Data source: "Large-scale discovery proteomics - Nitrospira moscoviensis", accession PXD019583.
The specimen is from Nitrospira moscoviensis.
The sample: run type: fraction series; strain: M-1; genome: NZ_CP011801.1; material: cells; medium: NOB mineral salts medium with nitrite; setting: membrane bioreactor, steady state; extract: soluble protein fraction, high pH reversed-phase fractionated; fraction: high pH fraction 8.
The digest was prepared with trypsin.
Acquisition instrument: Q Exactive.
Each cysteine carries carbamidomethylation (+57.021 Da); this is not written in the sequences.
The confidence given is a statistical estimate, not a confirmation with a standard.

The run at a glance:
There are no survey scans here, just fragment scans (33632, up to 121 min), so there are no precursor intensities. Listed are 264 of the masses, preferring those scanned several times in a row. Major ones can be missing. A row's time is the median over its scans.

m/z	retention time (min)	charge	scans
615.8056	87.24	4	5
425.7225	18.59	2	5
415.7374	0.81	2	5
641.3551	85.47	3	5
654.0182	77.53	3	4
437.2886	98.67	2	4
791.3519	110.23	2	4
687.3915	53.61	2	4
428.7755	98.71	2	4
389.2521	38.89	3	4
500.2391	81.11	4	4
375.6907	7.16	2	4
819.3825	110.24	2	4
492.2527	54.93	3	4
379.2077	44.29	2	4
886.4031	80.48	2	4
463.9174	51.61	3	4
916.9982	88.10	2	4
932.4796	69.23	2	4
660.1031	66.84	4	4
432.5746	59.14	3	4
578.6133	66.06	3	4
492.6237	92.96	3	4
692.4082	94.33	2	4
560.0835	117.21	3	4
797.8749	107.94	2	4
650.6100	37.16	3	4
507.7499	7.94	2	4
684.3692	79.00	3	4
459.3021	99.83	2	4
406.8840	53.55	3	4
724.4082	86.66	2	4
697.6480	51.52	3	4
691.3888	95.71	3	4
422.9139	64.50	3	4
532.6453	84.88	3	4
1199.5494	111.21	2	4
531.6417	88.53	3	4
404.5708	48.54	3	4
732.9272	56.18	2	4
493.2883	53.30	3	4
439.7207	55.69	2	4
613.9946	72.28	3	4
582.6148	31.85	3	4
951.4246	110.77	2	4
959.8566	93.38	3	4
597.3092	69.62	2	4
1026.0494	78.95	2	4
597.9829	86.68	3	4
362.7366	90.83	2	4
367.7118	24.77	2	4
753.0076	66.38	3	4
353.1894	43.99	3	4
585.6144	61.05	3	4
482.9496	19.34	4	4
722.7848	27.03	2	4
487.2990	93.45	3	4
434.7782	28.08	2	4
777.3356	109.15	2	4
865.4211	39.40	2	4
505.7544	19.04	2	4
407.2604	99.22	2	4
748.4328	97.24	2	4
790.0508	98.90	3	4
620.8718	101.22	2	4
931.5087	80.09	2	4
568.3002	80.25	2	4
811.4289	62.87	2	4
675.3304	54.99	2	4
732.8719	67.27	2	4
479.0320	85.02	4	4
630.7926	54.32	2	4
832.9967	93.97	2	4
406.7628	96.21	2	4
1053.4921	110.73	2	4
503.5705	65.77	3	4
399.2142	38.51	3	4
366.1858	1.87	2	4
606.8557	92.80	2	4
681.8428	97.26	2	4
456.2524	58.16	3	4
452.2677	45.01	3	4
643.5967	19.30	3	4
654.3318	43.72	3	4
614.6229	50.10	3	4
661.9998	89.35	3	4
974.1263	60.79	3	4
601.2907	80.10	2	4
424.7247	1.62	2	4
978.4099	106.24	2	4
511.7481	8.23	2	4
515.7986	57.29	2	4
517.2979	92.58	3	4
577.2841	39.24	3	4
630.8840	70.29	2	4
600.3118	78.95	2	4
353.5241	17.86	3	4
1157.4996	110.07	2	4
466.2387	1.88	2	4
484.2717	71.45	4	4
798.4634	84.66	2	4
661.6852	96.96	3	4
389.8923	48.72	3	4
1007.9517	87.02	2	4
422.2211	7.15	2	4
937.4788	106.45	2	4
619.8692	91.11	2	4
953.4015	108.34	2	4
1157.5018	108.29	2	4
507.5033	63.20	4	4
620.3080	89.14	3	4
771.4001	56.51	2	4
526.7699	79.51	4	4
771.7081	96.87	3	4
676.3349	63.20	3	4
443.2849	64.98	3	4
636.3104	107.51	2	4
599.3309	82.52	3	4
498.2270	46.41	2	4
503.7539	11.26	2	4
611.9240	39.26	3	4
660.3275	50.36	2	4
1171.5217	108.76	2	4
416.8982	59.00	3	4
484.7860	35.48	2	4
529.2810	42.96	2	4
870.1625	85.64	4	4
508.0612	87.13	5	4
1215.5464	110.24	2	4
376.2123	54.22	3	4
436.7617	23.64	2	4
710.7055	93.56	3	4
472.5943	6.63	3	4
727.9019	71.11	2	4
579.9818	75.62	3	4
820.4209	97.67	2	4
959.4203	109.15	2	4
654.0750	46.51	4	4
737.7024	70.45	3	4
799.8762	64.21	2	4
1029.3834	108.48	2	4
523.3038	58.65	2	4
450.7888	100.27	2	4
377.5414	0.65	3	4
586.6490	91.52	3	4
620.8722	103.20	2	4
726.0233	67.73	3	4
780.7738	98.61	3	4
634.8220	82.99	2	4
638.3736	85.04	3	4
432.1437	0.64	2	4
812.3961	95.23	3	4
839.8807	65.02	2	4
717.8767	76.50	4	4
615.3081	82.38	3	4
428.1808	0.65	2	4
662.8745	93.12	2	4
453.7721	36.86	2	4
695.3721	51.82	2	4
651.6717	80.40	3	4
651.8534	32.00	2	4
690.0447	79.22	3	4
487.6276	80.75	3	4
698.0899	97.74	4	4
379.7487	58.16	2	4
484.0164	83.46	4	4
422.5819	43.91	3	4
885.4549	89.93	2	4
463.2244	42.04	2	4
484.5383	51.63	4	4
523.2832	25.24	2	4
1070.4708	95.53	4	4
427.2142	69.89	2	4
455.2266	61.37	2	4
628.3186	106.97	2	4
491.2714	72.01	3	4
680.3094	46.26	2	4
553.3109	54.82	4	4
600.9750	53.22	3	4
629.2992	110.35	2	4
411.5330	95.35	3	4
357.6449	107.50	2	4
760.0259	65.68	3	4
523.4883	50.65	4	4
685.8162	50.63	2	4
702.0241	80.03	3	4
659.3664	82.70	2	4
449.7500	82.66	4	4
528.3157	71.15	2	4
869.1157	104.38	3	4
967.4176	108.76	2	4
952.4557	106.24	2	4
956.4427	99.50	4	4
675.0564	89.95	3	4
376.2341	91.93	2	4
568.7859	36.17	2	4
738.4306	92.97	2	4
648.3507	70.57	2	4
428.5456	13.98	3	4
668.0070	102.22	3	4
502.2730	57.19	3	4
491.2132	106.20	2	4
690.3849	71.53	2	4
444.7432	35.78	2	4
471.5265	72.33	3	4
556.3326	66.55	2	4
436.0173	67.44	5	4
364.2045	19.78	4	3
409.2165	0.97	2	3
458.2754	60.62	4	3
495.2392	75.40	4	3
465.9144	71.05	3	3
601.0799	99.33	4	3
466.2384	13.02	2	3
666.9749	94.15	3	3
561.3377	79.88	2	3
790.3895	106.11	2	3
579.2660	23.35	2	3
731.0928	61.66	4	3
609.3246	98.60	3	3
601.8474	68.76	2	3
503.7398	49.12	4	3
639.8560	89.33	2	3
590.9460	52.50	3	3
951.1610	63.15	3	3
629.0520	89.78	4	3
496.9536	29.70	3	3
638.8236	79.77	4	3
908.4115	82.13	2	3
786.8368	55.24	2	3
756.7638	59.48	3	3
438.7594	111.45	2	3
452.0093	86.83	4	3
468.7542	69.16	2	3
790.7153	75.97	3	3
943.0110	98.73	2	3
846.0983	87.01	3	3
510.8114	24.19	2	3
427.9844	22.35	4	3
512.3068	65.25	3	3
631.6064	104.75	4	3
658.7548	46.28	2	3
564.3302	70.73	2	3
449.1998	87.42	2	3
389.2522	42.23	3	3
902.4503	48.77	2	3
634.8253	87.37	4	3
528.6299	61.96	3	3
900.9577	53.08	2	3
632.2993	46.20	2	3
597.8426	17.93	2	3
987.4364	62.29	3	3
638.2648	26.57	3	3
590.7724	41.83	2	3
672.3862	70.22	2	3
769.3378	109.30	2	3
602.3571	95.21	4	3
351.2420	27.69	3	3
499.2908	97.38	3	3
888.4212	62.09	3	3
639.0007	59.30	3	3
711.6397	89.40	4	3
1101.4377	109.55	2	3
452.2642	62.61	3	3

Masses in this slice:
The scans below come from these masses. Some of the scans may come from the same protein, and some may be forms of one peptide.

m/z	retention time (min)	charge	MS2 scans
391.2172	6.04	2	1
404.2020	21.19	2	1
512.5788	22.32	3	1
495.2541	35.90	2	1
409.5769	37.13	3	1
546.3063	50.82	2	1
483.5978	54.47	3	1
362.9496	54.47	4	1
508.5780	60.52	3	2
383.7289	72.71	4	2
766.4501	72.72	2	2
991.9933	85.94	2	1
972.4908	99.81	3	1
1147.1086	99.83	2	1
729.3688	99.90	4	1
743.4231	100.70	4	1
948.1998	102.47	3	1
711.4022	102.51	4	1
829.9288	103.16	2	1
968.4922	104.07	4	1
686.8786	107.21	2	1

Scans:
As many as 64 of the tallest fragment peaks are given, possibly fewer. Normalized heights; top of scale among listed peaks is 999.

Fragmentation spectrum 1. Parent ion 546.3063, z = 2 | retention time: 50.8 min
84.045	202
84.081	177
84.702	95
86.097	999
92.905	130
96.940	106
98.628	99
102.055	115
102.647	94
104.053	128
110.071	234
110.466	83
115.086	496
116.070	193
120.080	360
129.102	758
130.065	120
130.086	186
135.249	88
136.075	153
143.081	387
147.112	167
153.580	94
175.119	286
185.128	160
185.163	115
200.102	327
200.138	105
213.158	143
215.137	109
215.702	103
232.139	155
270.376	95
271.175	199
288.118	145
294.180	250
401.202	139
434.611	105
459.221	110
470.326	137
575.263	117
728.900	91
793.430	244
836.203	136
ID: AAGVSEALVFK (very strong, 99%)
Protein: Putative Transcriptional regulator acrR (NITMOv2_0596, A0A0K2G8V6)
Assignments:
mz,ion
147.112,y_1 +K
294.180,y_2 +F
143.081,b_2 +AA
200.102,b_3 +G
129.102,y_1-H2O
130.086,y_1-NH3
115.086,a_2
288.118,int SEA
401.202,int SEAL
84.045,immonium E-H2O
84.081,immonium K-NH3
86.097,immonium L/I
102.055,immonium E
120.080,immonium F

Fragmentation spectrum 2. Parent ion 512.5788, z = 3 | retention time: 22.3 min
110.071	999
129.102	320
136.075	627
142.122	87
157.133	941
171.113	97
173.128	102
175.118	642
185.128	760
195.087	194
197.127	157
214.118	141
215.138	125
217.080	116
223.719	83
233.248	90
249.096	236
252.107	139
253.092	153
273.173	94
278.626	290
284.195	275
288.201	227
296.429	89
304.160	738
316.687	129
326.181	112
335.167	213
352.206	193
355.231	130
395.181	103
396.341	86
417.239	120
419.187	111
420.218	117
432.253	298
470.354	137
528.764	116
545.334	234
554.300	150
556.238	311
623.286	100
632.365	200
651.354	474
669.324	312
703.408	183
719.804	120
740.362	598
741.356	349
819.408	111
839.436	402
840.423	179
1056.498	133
ID: YGGHAMTDASLKER (strong, 90%)
Protein: Acetylglutamate kinase (argB, A0A0K2G6U8)
Assignments:
mz,ion
175.118,y_1 +R
304.160,y_2 +E
432.253,y_3 +K
545.334,y_4 +L
273.173,y_4++
632.365,y_5 +S
316.687,y_5++
703.408,y_6 +A
352.206,y_6++
252.107,int GGH
110.071,immonium H
136.075,immonium Y

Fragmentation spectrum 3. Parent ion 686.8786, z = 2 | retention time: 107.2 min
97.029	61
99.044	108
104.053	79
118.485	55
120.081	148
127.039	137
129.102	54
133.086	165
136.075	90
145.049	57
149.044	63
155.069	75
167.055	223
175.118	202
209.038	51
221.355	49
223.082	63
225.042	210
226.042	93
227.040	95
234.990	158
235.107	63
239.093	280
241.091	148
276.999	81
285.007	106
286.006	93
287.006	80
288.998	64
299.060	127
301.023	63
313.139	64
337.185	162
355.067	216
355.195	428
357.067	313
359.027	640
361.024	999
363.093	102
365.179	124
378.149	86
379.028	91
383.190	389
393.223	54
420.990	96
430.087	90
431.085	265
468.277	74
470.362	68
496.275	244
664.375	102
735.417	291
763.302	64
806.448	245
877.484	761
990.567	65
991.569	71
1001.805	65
ID: [Gln->pyro-Glu]-QASLIAAAASLFAR (very strong, 99%)
Protein: Putative Transcriptional regulator acrR (NITMOv2_0596, A0A0K2G8V6)
Assignments:
mz,ion
175.118,y_1 +R
393.223,y_3 +FA
664.375,y_6 +ASL
735.417,y_7 +A
806.448,y_8 +A
877.484,y_9 +A
990.567,y_10 +I
383.190,b_4
496.275,b_5 +I
365.179,b_4-H2O
355.195,a_4
468.277,a_5
120.081,immonium F
991.569,y_10 isotope

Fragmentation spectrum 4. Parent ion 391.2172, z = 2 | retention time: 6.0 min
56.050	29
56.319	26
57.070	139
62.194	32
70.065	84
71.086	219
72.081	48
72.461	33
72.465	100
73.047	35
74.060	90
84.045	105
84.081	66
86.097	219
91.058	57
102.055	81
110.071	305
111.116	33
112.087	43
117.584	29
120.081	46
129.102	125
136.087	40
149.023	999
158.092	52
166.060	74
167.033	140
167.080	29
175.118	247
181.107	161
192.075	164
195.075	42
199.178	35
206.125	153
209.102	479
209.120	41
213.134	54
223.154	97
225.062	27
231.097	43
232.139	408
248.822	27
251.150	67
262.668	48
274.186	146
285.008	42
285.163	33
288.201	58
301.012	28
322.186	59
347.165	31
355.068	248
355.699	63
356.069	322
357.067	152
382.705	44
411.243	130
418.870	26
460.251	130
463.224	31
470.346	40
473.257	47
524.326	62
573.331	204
ID: AHIIDGR (very strong, 99%)
Protein: Acetylglutamate kinase (argB, A0A0K2G6U8)
Assignments:
mz,ion
175.118,y_1 +R
232.139,y_2 +G
347.165,y_3 +D
460.251,y_4 +I
573.331,y_5 +I
355.699,y_6++ +H
209.102,b_2 +AH
322.186,b_3 +I
158.092,y_1-NH3
181.107,a_2
382.705,precursor-NH3++
86.097,immonium L/I
110.071,immonium H
112.087,immonium R-NH3

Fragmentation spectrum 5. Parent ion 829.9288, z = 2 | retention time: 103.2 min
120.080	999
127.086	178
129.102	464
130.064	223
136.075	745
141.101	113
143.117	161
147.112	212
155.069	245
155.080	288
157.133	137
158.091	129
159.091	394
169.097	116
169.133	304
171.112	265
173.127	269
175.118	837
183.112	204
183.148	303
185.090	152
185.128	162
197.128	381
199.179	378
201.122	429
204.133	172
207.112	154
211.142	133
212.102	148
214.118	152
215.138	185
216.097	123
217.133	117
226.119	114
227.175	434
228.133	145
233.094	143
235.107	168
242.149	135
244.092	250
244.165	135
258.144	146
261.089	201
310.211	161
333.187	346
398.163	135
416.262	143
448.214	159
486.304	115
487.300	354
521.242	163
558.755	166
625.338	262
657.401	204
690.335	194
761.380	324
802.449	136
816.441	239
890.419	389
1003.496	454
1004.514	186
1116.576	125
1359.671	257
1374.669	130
ID: VTVNELLEAIEDSAR (very strong, 99%)
Protein: Putative Transcriptional regulator acrR (NITMOv2_0596, A0A0K2G8V6)
Assignments:
mz,ion
175.118,y_1 +R
333.187,y_3 +SA
448.214,y_4 +D
690.335,y_6 +IE
761.380,y_7 +A
890.419,y_8 +E
1003.496,y_9 +L
1116.576,y_10 +L
1359.671,y_12 +NE
201.122,b_2 +VT
158.091,y_1-NH3
183.112,b_2-H2O
173.127,a_2

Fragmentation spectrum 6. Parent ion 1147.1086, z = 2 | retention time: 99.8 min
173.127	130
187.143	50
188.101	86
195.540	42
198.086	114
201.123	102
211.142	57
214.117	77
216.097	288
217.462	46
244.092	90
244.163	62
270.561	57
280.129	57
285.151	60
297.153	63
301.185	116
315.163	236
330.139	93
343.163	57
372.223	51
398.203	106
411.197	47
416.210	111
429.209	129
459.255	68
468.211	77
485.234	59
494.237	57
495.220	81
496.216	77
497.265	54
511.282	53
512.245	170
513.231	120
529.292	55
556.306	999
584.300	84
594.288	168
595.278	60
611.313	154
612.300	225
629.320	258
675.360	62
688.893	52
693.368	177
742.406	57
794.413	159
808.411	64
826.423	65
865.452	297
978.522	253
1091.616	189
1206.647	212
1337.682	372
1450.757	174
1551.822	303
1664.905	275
ID: SLNTNVITLMDLLATHPSAGPK (very strong, 99%)
Protein: Uncharacterized protein (NITMOv2_4428, A0A0K2GIL4)
Assignments:
mz,ion
244.163,y_2 +PK
301.185,y_3 +G
372.223,y_4 +A
459.255,y_5 +S
556.306,y_6 +P
693.368,y_7 +H
794.413,y_8 +T
865.452,y_9 +A
978.522,y_10 +L
1091.616,y_11 +L
1206.647,y_12 +D
1337.682,y_13 +M
1450.757,y_14 +L
1551.822,y_15 +T
1664.905,y_16 +I
201.123,b_2 +SL
315.163,b_3 +N
416.210,b_4 +T
629.320,b_6 +NV
742.406,b_7 +I
675.360,y_7-H2O
297.153,b_3-H2O
398.203,b_4-H2O
512.245,b_5-H2O
513.231,b_5-NH3
611.313,b_6-H2O
612.300,b_6-NH3
826.423,b_8-NH3
173.127,a_2
188.101,int NT-CO
198.086,int NT-H2O
214.117,int NV
216.097,int NT
330.139,int NTN
429.209,int NTNV

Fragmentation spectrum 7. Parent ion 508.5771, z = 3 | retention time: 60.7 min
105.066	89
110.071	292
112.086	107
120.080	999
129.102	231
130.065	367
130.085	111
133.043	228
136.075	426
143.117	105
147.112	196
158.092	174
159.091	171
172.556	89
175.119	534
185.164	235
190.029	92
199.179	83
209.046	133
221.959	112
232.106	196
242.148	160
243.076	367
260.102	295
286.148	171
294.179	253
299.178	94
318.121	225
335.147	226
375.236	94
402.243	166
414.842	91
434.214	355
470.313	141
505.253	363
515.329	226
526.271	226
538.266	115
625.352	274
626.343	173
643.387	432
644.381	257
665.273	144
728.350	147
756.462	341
ID: AGLHFVFSCAVCR (very strong, 99%)
Protein: Uncharacterized protein (NITMOv2_2432, A0A0K2GD11)
Assignments:
mz,ion
175.119,y_1 +R
335.147,y_2 +C
434.214,y_3 +V
505.253,y_4 +A
665.273,y_5 +C
242.148,b_3 +AGL
526.271,b_5 +HF
625.352,b_6 +V
158.092,y_1-NH3
318.121,y_2-NH3
110.071,immonium H
112.086,immonium R-NH3
120.080,immonium F
133.043,immonium C(cam)

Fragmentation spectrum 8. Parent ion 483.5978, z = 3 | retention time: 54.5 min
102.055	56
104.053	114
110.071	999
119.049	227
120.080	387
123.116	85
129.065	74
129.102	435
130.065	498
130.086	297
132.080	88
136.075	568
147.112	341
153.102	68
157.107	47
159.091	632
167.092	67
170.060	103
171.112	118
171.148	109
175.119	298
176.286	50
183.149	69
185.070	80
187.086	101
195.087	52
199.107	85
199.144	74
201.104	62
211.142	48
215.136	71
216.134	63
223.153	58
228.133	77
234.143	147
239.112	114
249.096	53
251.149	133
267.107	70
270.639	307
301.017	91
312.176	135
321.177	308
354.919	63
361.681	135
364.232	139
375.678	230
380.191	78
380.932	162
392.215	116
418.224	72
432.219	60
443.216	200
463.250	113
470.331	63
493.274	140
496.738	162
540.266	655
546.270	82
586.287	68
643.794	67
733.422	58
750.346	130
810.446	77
ID: LLHEIFGVPMHR (very strong, 99%)
Protein: Putative Transcriptional regulator acrR (NITMOv2_0596, A0A0K2G8V6)
Assignments:
mz,ion
175.119,y_1 +R
312.176,y_2 +H
443.216,y_3 +M
540.266,y_4 +P
270.639,y_4++
364.232,b_3 +LLH
493.274,b_4 +E
810.446,b_7 +IFG
157.107,y_1-H2O
380.191,int LHE
102.055,immonium E
104.053,immonium M
110.071,immonium H
120.080,immonium F

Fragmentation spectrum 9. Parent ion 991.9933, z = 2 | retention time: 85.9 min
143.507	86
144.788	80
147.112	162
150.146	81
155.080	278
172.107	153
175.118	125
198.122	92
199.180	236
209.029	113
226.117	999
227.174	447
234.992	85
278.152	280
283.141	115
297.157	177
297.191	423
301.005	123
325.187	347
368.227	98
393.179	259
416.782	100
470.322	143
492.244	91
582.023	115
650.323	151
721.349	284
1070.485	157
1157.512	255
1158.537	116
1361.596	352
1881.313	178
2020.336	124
ID: LLAPGAVGFSSFDAGTVDMK (very strong, 99%)
Protein: Uncharacterized protein (NITMOv2_4428, A0A0K2GIL4)
Assignments:
mz,ion
147.112,y_1 +K
278.152,y_2 +M
393.179,y_3 +D
492.244,y_4 +V
650.323,y_6 +GT
721.349,y_7 +A
1070.485,y_10 +SFD
1157.512,y_11 +S
1361.596,y_13 +GF
227.174,b_2 +LL
199.180,a_2
226.117,int APG
325.187,int PGAV

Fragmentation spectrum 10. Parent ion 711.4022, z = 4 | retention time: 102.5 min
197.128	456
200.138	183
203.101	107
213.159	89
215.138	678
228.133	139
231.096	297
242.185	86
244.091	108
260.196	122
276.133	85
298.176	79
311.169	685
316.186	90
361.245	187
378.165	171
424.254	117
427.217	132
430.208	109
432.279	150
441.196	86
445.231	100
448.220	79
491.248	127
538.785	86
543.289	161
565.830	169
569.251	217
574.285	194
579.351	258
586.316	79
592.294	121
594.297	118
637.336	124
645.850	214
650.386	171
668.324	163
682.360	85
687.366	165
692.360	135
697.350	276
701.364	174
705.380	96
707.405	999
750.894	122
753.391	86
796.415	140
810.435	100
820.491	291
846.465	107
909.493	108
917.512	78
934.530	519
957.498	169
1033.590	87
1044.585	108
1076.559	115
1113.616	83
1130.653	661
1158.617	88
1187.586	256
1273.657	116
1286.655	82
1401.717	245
ID: TITEFLKPIDDQVLVPVNLGAFATIK (very strong, 99%)
Protein: Uncharacterized protein (NITMOv2_4428, A0A0K2GIL4)
Assignments:
mz,ion
260.196,y_2 +IK
361.245,y_3 +T
432.279,y_4 +A
579.351,y_5 +F
650.386,y_6 +A
707.405,y_7 +G
820.491,y_8 +L
934.530,y_9 +N
1033.590,y_10 +V
1130.653,y_11 +P
565.830,y_11++
215.138,b_2 +TI
316.186,b_3 +T
445.231,b_4 +E
592.294,b_5 +F
705.380,b_6 +L
1273.657,b_11
637.336,b_11++
1401.717,b_12 +Q
701.364,b_12++
750.894,b_13++ +V
242.185,y_2-H2O
917.512,y_9-NH3
1113.616,y_11-NH3
197.128,b_2-H2O
298.176,b_3-H2O
427.217,b_4-H2O
574.285,b_5-H2O
687.366,b_6-H2O
692.360,b_12-H2O++
200.138,int QV-CO
203.101,int TE-CO
213.159,int VL
228.133,int QV
231.096,int TE
244.091,int DQ
276.133,int GAF
311.169,int PVN
378.165,int TEF
424.254,int PVNL
441.196,int PIDD
491.248,int ITEF
569.251,int PIDDQ
668.324,int PIDDQV

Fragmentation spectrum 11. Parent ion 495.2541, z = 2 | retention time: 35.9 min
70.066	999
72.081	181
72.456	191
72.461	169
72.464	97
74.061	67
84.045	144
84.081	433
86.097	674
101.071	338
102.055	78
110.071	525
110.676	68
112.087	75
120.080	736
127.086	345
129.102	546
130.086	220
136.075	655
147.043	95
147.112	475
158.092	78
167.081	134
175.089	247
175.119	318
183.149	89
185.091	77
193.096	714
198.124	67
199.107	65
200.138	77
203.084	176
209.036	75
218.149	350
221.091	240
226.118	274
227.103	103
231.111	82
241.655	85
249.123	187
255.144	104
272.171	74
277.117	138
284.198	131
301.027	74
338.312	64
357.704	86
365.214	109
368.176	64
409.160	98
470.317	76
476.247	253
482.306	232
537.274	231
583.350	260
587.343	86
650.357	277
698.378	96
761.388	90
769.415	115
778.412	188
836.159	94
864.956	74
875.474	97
ID: GYADTPLPR (very strong, 99%)
Protein: Uncharacterized protein (NITMOv2_4428, A0A0K2GIL4)
Assignments:
mz,ion
175.119,y_1 +R
272.171,y_2 +P
482.306,y_4 +PL
241.655,y_4++
583.350,y_5 +T
698.378,y_6 +D
769.415,y_7 +A
221.091,b_2 +GY
158.092,y_1-NH3
255.144,y_2-NH3
203.084,b_2-H2O
193.096,a_2
70.066,immonium P
74.061,immonium T
86.097,immonium L/I
112.087,immonium R-NH3
136.075,immonium Y

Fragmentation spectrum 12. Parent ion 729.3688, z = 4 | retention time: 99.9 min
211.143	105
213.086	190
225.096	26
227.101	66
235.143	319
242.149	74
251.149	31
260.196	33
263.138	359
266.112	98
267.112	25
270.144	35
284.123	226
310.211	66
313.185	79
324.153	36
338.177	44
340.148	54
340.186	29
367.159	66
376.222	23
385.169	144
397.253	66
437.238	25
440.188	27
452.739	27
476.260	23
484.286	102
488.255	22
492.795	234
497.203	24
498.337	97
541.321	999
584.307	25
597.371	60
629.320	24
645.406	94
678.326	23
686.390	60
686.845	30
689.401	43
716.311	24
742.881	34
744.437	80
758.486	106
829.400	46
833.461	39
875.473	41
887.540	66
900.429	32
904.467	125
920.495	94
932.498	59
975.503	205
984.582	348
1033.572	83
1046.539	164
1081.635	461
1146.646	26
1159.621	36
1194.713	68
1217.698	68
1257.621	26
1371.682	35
ID: DPATPLVIHEWGPGNGNLAACFLSHLK (strong, 90%)
Protein: Uncharacterized protein (NITMOv2_4428, A0A0K2GIL4)
Assignments:
mz,ion
260.196,y_2 +LK
397.253,y_3 +H
484.286,y_4 +S
597.371,y_5 +L
744.437,y_6 +F
904.467,y_7 +C
452.739,y_7++
975.503,y_8 +A
488.255,y_8++
1046.539,y_9 +A
1159.621,y_10 +L
213.086,b_2 +DP
284.123,b_3 +A
385.169,b_4 +T
266.112,b_3-H2O
367.159,b_4-H2O
270.144,int PAT
310.211,int PLV
440.188,int PGNGN
Looks chimeric with: YVLPPEIFPILR [z=2] - b_2 263.138, b_3 376.222, y_4 498.337, y_5 645.406, y_6 758.486, y_8 984.582, y_9 1081.635, y_10 1194.713

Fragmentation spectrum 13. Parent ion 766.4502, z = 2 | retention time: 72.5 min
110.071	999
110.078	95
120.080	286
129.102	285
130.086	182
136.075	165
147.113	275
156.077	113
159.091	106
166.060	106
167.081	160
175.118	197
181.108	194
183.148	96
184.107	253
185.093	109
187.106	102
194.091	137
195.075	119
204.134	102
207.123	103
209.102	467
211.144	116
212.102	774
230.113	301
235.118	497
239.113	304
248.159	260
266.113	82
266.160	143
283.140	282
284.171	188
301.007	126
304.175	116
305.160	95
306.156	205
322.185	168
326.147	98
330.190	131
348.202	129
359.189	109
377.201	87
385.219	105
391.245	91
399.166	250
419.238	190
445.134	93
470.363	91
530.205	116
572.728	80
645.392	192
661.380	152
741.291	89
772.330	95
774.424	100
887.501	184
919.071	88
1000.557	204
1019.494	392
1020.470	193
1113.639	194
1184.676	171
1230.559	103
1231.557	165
ID: IPHAILLEIFTHK (very strong, 99%)
Protein: Acetylglutamate kinase (argB, A0A0K2G6U8)
Assignments:
mz,ion
147.113,y_1 +K
284.171,y_2 +H
385.219,y_3 +T
774.424,y_6 +EIF
887.501,y_7 +L
661.380,y_11++
211.144,b_2 +IP
348.202,b_3 +H
419.238,b_4 +A
129.102,y_1-H2O
130.086,y_1-NH3
266.160,y_2-H2O
330.190,b_3-H2O
183.148,a_2
391.245,a_4
306.156,int PHA
322.185,int HAI
110.071,immonium H
120.080,immonium F

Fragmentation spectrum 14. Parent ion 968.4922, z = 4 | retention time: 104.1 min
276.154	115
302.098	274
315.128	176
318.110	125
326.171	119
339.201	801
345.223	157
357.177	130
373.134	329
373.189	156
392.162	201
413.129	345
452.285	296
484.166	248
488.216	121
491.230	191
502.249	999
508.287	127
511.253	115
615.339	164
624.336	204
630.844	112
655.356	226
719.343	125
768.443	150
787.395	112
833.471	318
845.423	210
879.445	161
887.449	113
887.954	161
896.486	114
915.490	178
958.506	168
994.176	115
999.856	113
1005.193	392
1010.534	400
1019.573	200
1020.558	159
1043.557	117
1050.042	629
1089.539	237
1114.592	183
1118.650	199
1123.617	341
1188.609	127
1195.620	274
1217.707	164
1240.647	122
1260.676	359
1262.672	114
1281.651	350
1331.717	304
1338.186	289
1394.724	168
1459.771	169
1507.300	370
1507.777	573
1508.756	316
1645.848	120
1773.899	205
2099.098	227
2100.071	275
ID: MLQDADALPQLIGDYKPLDQWQAHLNQLFYGLR (very strong, 99%)
Protein: Uncharacterized protein (NITMOv2_4428, A0A0K2GIL4)
Assignments:
mz,ion
345.223,y_3 +GLR
508.287,y_4 +Y
655.356,y_5 +F
768.443,y_6 +L
896.486,y_7 +Q
1010.534,y_8 +N
1123.617,y_9 +L
1260.676,y_10 +H
630.844,y_10++
1331.717,y_11 +A
1459.771,y_12 +Q
1645.848,y_13 +W
1773.899,y_14 +Q
887.449,y_14++
2099.098,y_17 +PLD
1050.042,y_17++
1195.620,y_19++ +YK
1281.651,y_21++ +GD
1338.186,y_22++ +I
1394.724,y_23++ +L
1507.300,y_25++ +PQ
1005.193,y_25+++
373.189,b_3 +MLQ
488.216,b_4 +D
302.098,int DAD
315.128,int QDA
339.201,int LPQ
357.177,int LQD
373.134,int DADA
452.285,int LPQL
624.336,int PQLIGD
887.954,y_14++ isotope
Looks chimeric with: IDPMYVVVSVPESFLLK [z=2] - b_3 326.171, b_6 719.343, y_7 833.471, y_9 1019.573, y_11 1217.707

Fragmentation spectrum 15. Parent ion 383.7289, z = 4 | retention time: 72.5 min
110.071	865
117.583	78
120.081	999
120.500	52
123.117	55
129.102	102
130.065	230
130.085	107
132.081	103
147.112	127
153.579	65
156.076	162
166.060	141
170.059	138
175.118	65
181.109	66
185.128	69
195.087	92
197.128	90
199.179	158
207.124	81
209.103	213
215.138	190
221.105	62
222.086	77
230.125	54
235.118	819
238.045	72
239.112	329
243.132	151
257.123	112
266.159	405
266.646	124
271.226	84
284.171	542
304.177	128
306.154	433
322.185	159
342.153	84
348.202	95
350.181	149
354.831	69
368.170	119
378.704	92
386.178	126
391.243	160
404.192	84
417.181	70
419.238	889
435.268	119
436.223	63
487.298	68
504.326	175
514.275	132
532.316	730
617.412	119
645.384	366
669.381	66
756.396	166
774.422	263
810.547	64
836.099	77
Same neutral mass as scan 13, at another charge and at about the same time. Shared peaks include scan 13's b_3, b_4, y_1, y_2 and y_6.
ID: IPHAILLEIFTHK (very strong, 99%)
Protein: Acetylglutamate kinase (argB, A0A0K2G6U8)
Assignments:
mz,ion
147.112,y_1 +K
284.171,y_2 +H
266.646,y_4++ +FT
774.422,y_6 +EI
348.202,b_3 +IPH
419.238,b_4 +A
532.316,b_5 +I
129.102,y_1-H2O
130.085,y_1-NH3
266.159,y_2-H2O
514.275,y_4-H2O
756.396,y_6-H2O
378.704,y_6-H2O++
435.268,b_8-H2O++
391.243,a_4
504.326,a_5
181.109,int HA-CO
185.128,int AI
207.124,int PH-CO
209.103,int HA
215.138,int LE-CO
221.105,int TH-H2O
235.118,int PH
239.112,int TH
243.132,int LE
306.154,int PHA
322.185,int HAI
368.170,int FTH-H2O
386.178,int FTH
110.071,immonium H
120.081,immonium F

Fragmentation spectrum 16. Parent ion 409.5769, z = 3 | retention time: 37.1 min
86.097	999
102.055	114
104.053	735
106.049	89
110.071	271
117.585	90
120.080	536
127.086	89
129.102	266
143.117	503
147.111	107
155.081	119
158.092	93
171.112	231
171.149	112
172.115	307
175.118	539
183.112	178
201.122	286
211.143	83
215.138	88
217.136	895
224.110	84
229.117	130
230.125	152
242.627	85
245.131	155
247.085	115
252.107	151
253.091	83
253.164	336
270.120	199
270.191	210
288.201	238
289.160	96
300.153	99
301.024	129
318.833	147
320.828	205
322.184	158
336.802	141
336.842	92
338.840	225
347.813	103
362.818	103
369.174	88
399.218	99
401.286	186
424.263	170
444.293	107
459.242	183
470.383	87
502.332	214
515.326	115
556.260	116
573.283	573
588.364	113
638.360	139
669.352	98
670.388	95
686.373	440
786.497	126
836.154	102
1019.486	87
ID: IRPGVDSTLLR (very strong, 99%)
Protein: Putative Transcriptional regulator acrR (NITMOv2_0596, A0A0K2G8V6)
Assignments:
mz,ion
175.118,y_1 +R
288.201,y_2 +L
401.286,y_3 +L
502.332,y_4 +T
270.191,b_2 +IR
424.263,b_4 +PG
638.360,b_6 +VD
158.092,y_1-NH3
686.373,y_6-H2O
253.164,b_2-NH3
127.086,b_2-NH3++
369.174,int PGVD
86.097,immonium L/I

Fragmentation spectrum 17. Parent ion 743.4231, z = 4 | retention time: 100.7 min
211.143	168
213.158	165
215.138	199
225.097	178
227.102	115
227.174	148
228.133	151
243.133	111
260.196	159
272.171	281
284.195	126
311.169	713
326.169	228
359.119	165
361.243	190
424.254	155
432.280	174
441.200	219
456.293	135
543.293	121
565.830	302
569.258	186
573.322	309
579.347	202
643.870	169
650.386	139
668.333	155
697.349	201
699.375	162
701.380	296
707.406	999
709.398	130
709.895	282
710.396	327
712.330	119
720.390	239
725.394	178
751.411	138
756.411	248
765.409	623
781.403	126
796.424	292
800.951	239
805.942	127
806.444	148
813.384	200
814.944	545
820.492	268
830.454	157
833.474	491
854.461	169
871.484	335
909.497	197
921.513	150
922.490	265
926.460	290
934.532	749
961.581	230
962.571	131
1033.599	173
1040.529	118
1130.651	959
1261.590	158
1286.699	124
Against scan 10, the neutral mass is about 128.08 Da heavier. Recurring here: scan 10's y_5, y_6, y_7, y_8, y_9, y_10, y_11 and y_11++. Moved by the same mass, divided by the ion's charge: that scan's b_4 to 573.322 (b_5 here), b_5 to 720.390 (b_6 here), b_6 to 833.474 (b_7 here), b_11++ to 701.380 (b_12++ here), b_12++ to 765.409 (b_13++ here).
ID: KTITEFLKPIDDQVLVPVNLGAFATIK (very strong, 99%)
Protein: Uncharacterized protein (NITMOv2_4428, A0A0K2GIL4)
Assignments:
mz,ion
260.196,y_2 +IK
361.243,y_3 +T
432.280,y_4 +A
579.347,y_5 +F
650.386,y_6 +A
707.406,y_7 +G
820.492,y_8 +L
934.532,y_9 +N
1033.599,y_10 +V
1130.651,y_11 +P
565.830,y_11++
573.322,b_5
720.390,b_6 +F
833.474,b_7 +L
643.870,b_11++
701.380,b_12++ +D
765.409,b_13++ +Q
814.944,b_14++ +V
871.484,b_15++ +L
756.411,b_13-H2O++
805.942,b_14-H2O++
211.143,int PI
213.158,int VL
215.138,int TI
228.133,int QV
311.169,int PVN
326.169,int PID
359.119,int DDQ
424.254,int PVNL
569.258,int PIDDQ
806.444,b_14-H2O++ isotope

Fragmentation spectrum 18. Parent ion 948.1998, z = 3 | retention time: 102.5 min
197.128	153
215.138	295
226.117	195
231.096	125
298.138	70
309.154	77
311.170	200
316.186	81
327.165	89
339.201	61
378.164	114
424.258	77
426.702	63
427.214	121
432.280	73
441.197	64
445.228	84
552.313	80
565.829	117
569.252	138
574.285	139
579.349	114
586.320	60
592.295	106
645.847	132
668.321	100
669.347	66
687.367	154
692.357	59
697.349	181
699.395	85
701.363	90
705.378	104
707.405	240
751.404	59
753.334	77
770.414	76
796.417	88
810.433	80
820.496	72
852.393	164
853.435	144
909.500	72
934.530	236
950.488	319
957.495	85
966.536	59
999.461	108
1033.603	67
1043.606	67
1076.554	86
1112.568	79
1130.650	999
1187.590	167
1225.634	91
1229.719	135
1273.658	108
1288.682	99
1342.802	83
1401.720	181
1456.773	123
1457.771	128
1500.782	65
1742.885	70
Same neutral mass as scan 10, at another charge and at about the same time. Recurring here: that scan's y_4, y_5, y_7, y_8, y_9, y_10, y_11 and y_11++.
ID: TITEFLKPIDDQVLVPVNLGAFATIK (very strong, 99%)
Protein: Uncharacterized protein (NITMOv2_4428, A0A0K2GIL4)
Assignments:
mz,ion
432.280,y_4
579.349,y_5 +F
707.405,y_7 +GA
820.496,y_8 +L
934.530,y_9 +N
1033.603,y_10 +V
1130.650,y_11 +P
565.829,y_11++
1229.719,y_12 +V
1342.802,y_13 +L
215.138,b_2 +TI
316.186,b_3 +T
445.228,b_4 +E
592.295,b_5 +F
705.378,b_6 +L
1043.606,b_9 +KPI
1273.658,b_11 +DD
1401.720,b_12 +Q
701.363,b_12++
1500.782,b_13 +V
197.128,b_2-H2O
427.214,b_4-H2O
574.285,b_5-H2O
687.367,b_6-H2O
692.357,b_12-H2O++
231.096,int TE
311.170,int PVN
378.164,int TEF
441.197,int PIDD
552.313,int PVNLGA
569.252,int PIDDQ
668.321,int PIDDQV
Looks chimeric with: HGFPGDAAVFLLPVPTQPEAPGMPAPQIPFTTEISR [z=4] - b_9 852.393, y_7 853.435, y_8 950.488, b_10 999.461, b_12 1225.634, y_11 1288.682, y_13 1456.773

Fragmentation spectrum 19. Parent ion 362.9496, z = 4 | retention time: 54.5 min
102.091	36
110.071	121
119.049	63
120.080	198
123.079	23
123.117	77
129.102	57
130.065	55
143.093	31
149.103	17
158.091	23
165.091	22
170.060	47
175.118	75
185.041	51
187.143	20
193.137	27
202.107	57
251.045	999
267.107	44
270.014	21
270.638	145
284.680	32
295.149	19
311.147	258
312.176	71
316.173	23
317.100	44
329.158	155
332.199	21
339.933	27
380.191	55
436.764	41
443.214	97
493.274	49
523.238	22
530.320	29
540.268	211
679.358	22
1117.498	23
The same neutral mass as scan 8, in a different charge state and at about the same time. The peaks in common include scan 8's b_4, y_1, y_2, y_3, y_4 and y_4++.
ID: LLHEIFGVPMHR (strong, 90%)
Protein: Putative Transcriptional regulator acrR (NITMOv2_0596, A0A0K2G8V6)
Assignments:
mz,ion
175.118,y_1 +R
312.176,y_2 +H
443.214,y_3 +M
540.268,y_4 +P
270.638,y_4++
493.274,b_4
158.091,y_1-NH3
295.149,y_2-NH3
523.238,y_4-NH3
380.191,int LHE
110.071,immonium H
120.080,immonium F

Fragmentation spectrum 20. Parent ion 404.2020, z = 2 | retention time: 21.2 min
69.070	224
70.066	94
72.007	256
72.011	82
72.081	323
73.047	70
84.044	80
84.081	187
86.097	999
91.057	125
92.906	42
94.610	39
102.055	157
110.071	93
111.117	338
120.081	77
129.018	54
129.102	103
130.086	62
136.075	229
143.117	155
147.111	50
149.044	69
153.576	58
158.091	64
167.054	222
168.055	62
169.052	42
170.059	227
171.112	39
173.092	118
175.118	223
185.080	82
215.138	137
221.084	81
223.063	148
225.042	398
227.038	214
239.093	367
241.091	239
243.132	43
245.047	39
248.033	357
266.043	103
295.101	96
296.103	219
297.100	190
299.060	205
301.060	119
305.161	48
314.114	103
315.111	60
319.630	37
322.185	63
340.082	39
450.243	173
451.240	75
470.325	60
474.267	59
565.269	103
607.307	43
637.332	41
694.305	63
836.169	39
ID: IEDGAFR (very strong, 99%)
Protein: Putative Transcriptional regulator acrR (NITMOv2_0596, A0A0K2G8V6)
Assignments:
mz,ion
175.118,y_1 +R
322.185,y_2 +F
450.243,y_4 +GA
565.269,y_5 +D
694.305,y_6 +E
243.132,b_2 +IE
158.091,y_1-NH3
305.161,y_2-NH3
215.138,a_2
84.044,immonium E-H2O
86.097,immonium L/I
102.055,immonium E
120.081,immonium F

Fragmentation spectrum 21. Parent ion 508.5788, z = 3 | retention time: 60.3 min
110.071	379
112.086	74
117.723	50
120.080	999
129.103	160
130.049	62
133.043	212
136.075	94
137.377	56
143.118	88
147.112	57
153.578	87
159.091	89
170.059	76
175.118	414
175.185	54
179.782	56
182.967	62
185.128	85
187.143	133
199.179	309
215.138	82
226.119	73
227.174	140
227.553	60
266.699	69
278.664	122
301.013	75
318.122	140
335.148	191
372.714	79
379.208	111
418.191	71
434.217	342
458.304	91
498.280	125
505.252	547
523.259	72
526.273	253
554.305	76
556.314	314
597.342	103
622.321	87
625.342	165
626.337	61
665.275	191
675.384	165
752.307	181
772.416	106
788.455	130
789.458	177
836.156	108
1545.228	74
Same precursor as scan 7 and at about the same time. Recurring here: scan 7's b_5, b_6, y_1, y_2, y_3, y_4 and y_5.
ID: AGLHFVFSCAVCR (very strong, 99%)
Protein: Uncharacterized protein (NITMOv2_2432, A0A0K2GD11)
Assignments:
mz,ion
175.118,y_1 +R
335.148,y_2 +C
434.217,y_3 +V
505.252,y_4 +A
665.275,y_5 +C
752.307,y_6 +S
379.208,b_4
526.273,b_5 +F
625.342,b_6 +V
772.416,b_7 +F
318.122,y_2-NH3
498.280,a_5
110.071,immonium H
112.086,immonium R-NH3
120.080,immonium F
133.043,immonium C(cam)

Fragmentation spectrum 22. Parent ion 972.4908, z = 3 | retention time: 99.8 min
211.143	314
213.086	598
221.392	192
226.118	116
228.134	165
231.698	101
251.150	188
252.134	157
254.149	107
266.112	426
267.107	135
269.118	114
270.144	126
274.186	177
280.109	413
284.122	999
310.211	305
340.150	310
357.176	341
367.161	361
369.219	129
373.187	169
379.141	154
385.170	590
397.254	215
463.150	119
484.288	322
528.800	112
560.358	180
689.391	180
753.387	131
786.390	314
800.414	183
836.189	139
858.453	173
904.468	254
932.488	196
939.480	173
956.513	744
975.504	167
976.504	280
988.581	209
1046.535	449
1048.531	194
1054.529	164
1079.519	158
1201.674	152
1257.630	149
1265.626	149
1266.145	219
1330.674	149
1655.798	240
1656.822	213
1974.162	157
ID: DPATPLVIHEWGPGNGNLAACFLSHLK selected as M+1 (weak, 50%); or DPATPLVIHEWGPGN[Deamidated]GNLAACFLSHLK (weak, 40%)
The extra dalton could be deamidation or an isotope peak.
Protein: Uncharacterized protein (NITMOv2_4428, A0A0K2GIL4)
Assignments (top candidate):
mz,ion
397.254,y_3 +HLK
484.288,y_4 +S
904.468,y_7 +CFL
975.504,y_8 +A
1046.535,y_9 +A
1330.674,y_12 +GNL
213.086,b_2 +DP
284.122,b_3 +A
385.170,b_4 +T
266.112,b_3-H2O
367.161,b_4-H2O
357.176,a_4
252.134,int PAT-H2O
270.144,int PAT
310.211,int PLV
379.141,int ACF
689.391,int PLVIHE
976.504,y_8 isotope

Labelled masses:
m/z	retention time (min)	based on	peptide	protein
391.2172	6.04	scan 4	AHIIDGR	argB
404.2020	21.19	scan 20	IEDGAFR	Putative Transcriptional regulator acrR (A0A0K2G8V6)
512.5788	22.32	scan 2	YGGHAMTDASLKER	argB
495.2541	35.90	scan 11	GYADTPLPR	Uncharacterized protein (A0A0K2GIL4)
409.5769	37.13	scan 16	IRPGVDSTLLR	Putative Transcriptional regulator acrR (A0A0K2G8V6)
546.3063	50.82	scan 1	AAGVSEALVFK	Putative Transcriptional regulator acrR (A0A0K2G8V6)
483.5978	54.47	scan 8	LLHEIFGVPMHR	Putative Transcriptional regulator acrR (A0A0K2G8V6)
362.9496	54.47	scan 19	LLHEIFGVPMHR	Putative Transcriptional regulator acrR (A0A0K2G8V6)
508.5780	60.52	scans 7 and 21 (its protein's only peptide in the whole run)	AGLHFVFSCAVCR	Uncharacterized protein (A0A0K2GD11) (rests on one peptide)
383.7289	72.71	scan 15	IPHAILLEIFTHK	argB
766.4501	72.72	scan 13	IPHAILLEIFTHK	argB
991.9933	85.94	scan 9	LLAPGAVGFSSFDAGTVDMK	Uncharacterized protein (A0A0K2GIL4)
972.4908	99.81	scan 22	DPATPLVIHEWGPGNGNLAACFLSHLK selected as M+1 (uncertain)	Uncharacterized protein (A0A0K2GIL4)
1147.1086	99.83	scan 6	SLNTNVITLMDLLATHPSAGPK	Uncharacterized protein (A0A0K2GIL4)
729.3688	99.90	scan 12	DPATPLVIHEWGPGNGNLAACFLSHLK	Uncharacterized protein (A0A0K2GIL4)
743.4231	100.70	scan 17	KTITEFLKPIDDQVLVPVNLGAFATIK	Uncharacterized protein (A0A0K2GIL4)
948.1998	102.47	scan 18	TITEFLKPIDDQVLVPVNLGAFATIK	Uncharacterized protein (A0A0K2GIL4)
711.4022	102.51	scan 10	TITEFLKPIDDQVLVPVNLGAFATIK	Uncharacterized protein (A0A0K2GIL4)
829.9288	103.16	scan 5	VTVNELLEAIEDSAR	Putative Transcriptional regulator acrR (A0A0K2G8V6)
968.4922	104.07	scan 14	MLQDADALPQLIGDYKPLDQWQAHLNQLFYGLR	Uncharacterized protein (A0A0K2GIL4)
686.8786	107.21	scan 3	[Gln->pyro-Glu]-QASLIAAAASLFAR	Putative Transcriptional regulator acrR (A0A0K2G8V6)

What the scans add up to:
- Scans 1, 3, 5, 8, 16, 19 and 20: 6 peptides of Putative Transcriptional regulator acrR (NITMOv2_0596, A0A0K2G8V6). These scans cover residues 16-29, 43-53, 70-84, 100-110, 146-152 and 172-183 of its 219 residues.
- Scans 2, 4, 13 and 15: 3 peptides of Acetylglutamate kinase (argB, A0A0K2G6U8). These scans cover residues 30-43 and 271-290 of its 298 residues.
- Scans 6, 9, 10, 11, 12, 14, 17, 18 and 22: 7 peptides of Uncharacterized protein (NITMOv2_4428, A0A0K2GIL4). These scans cover residues 1-33, 78-113, 258-284, 289-308 and 358-379 of its 486 residues.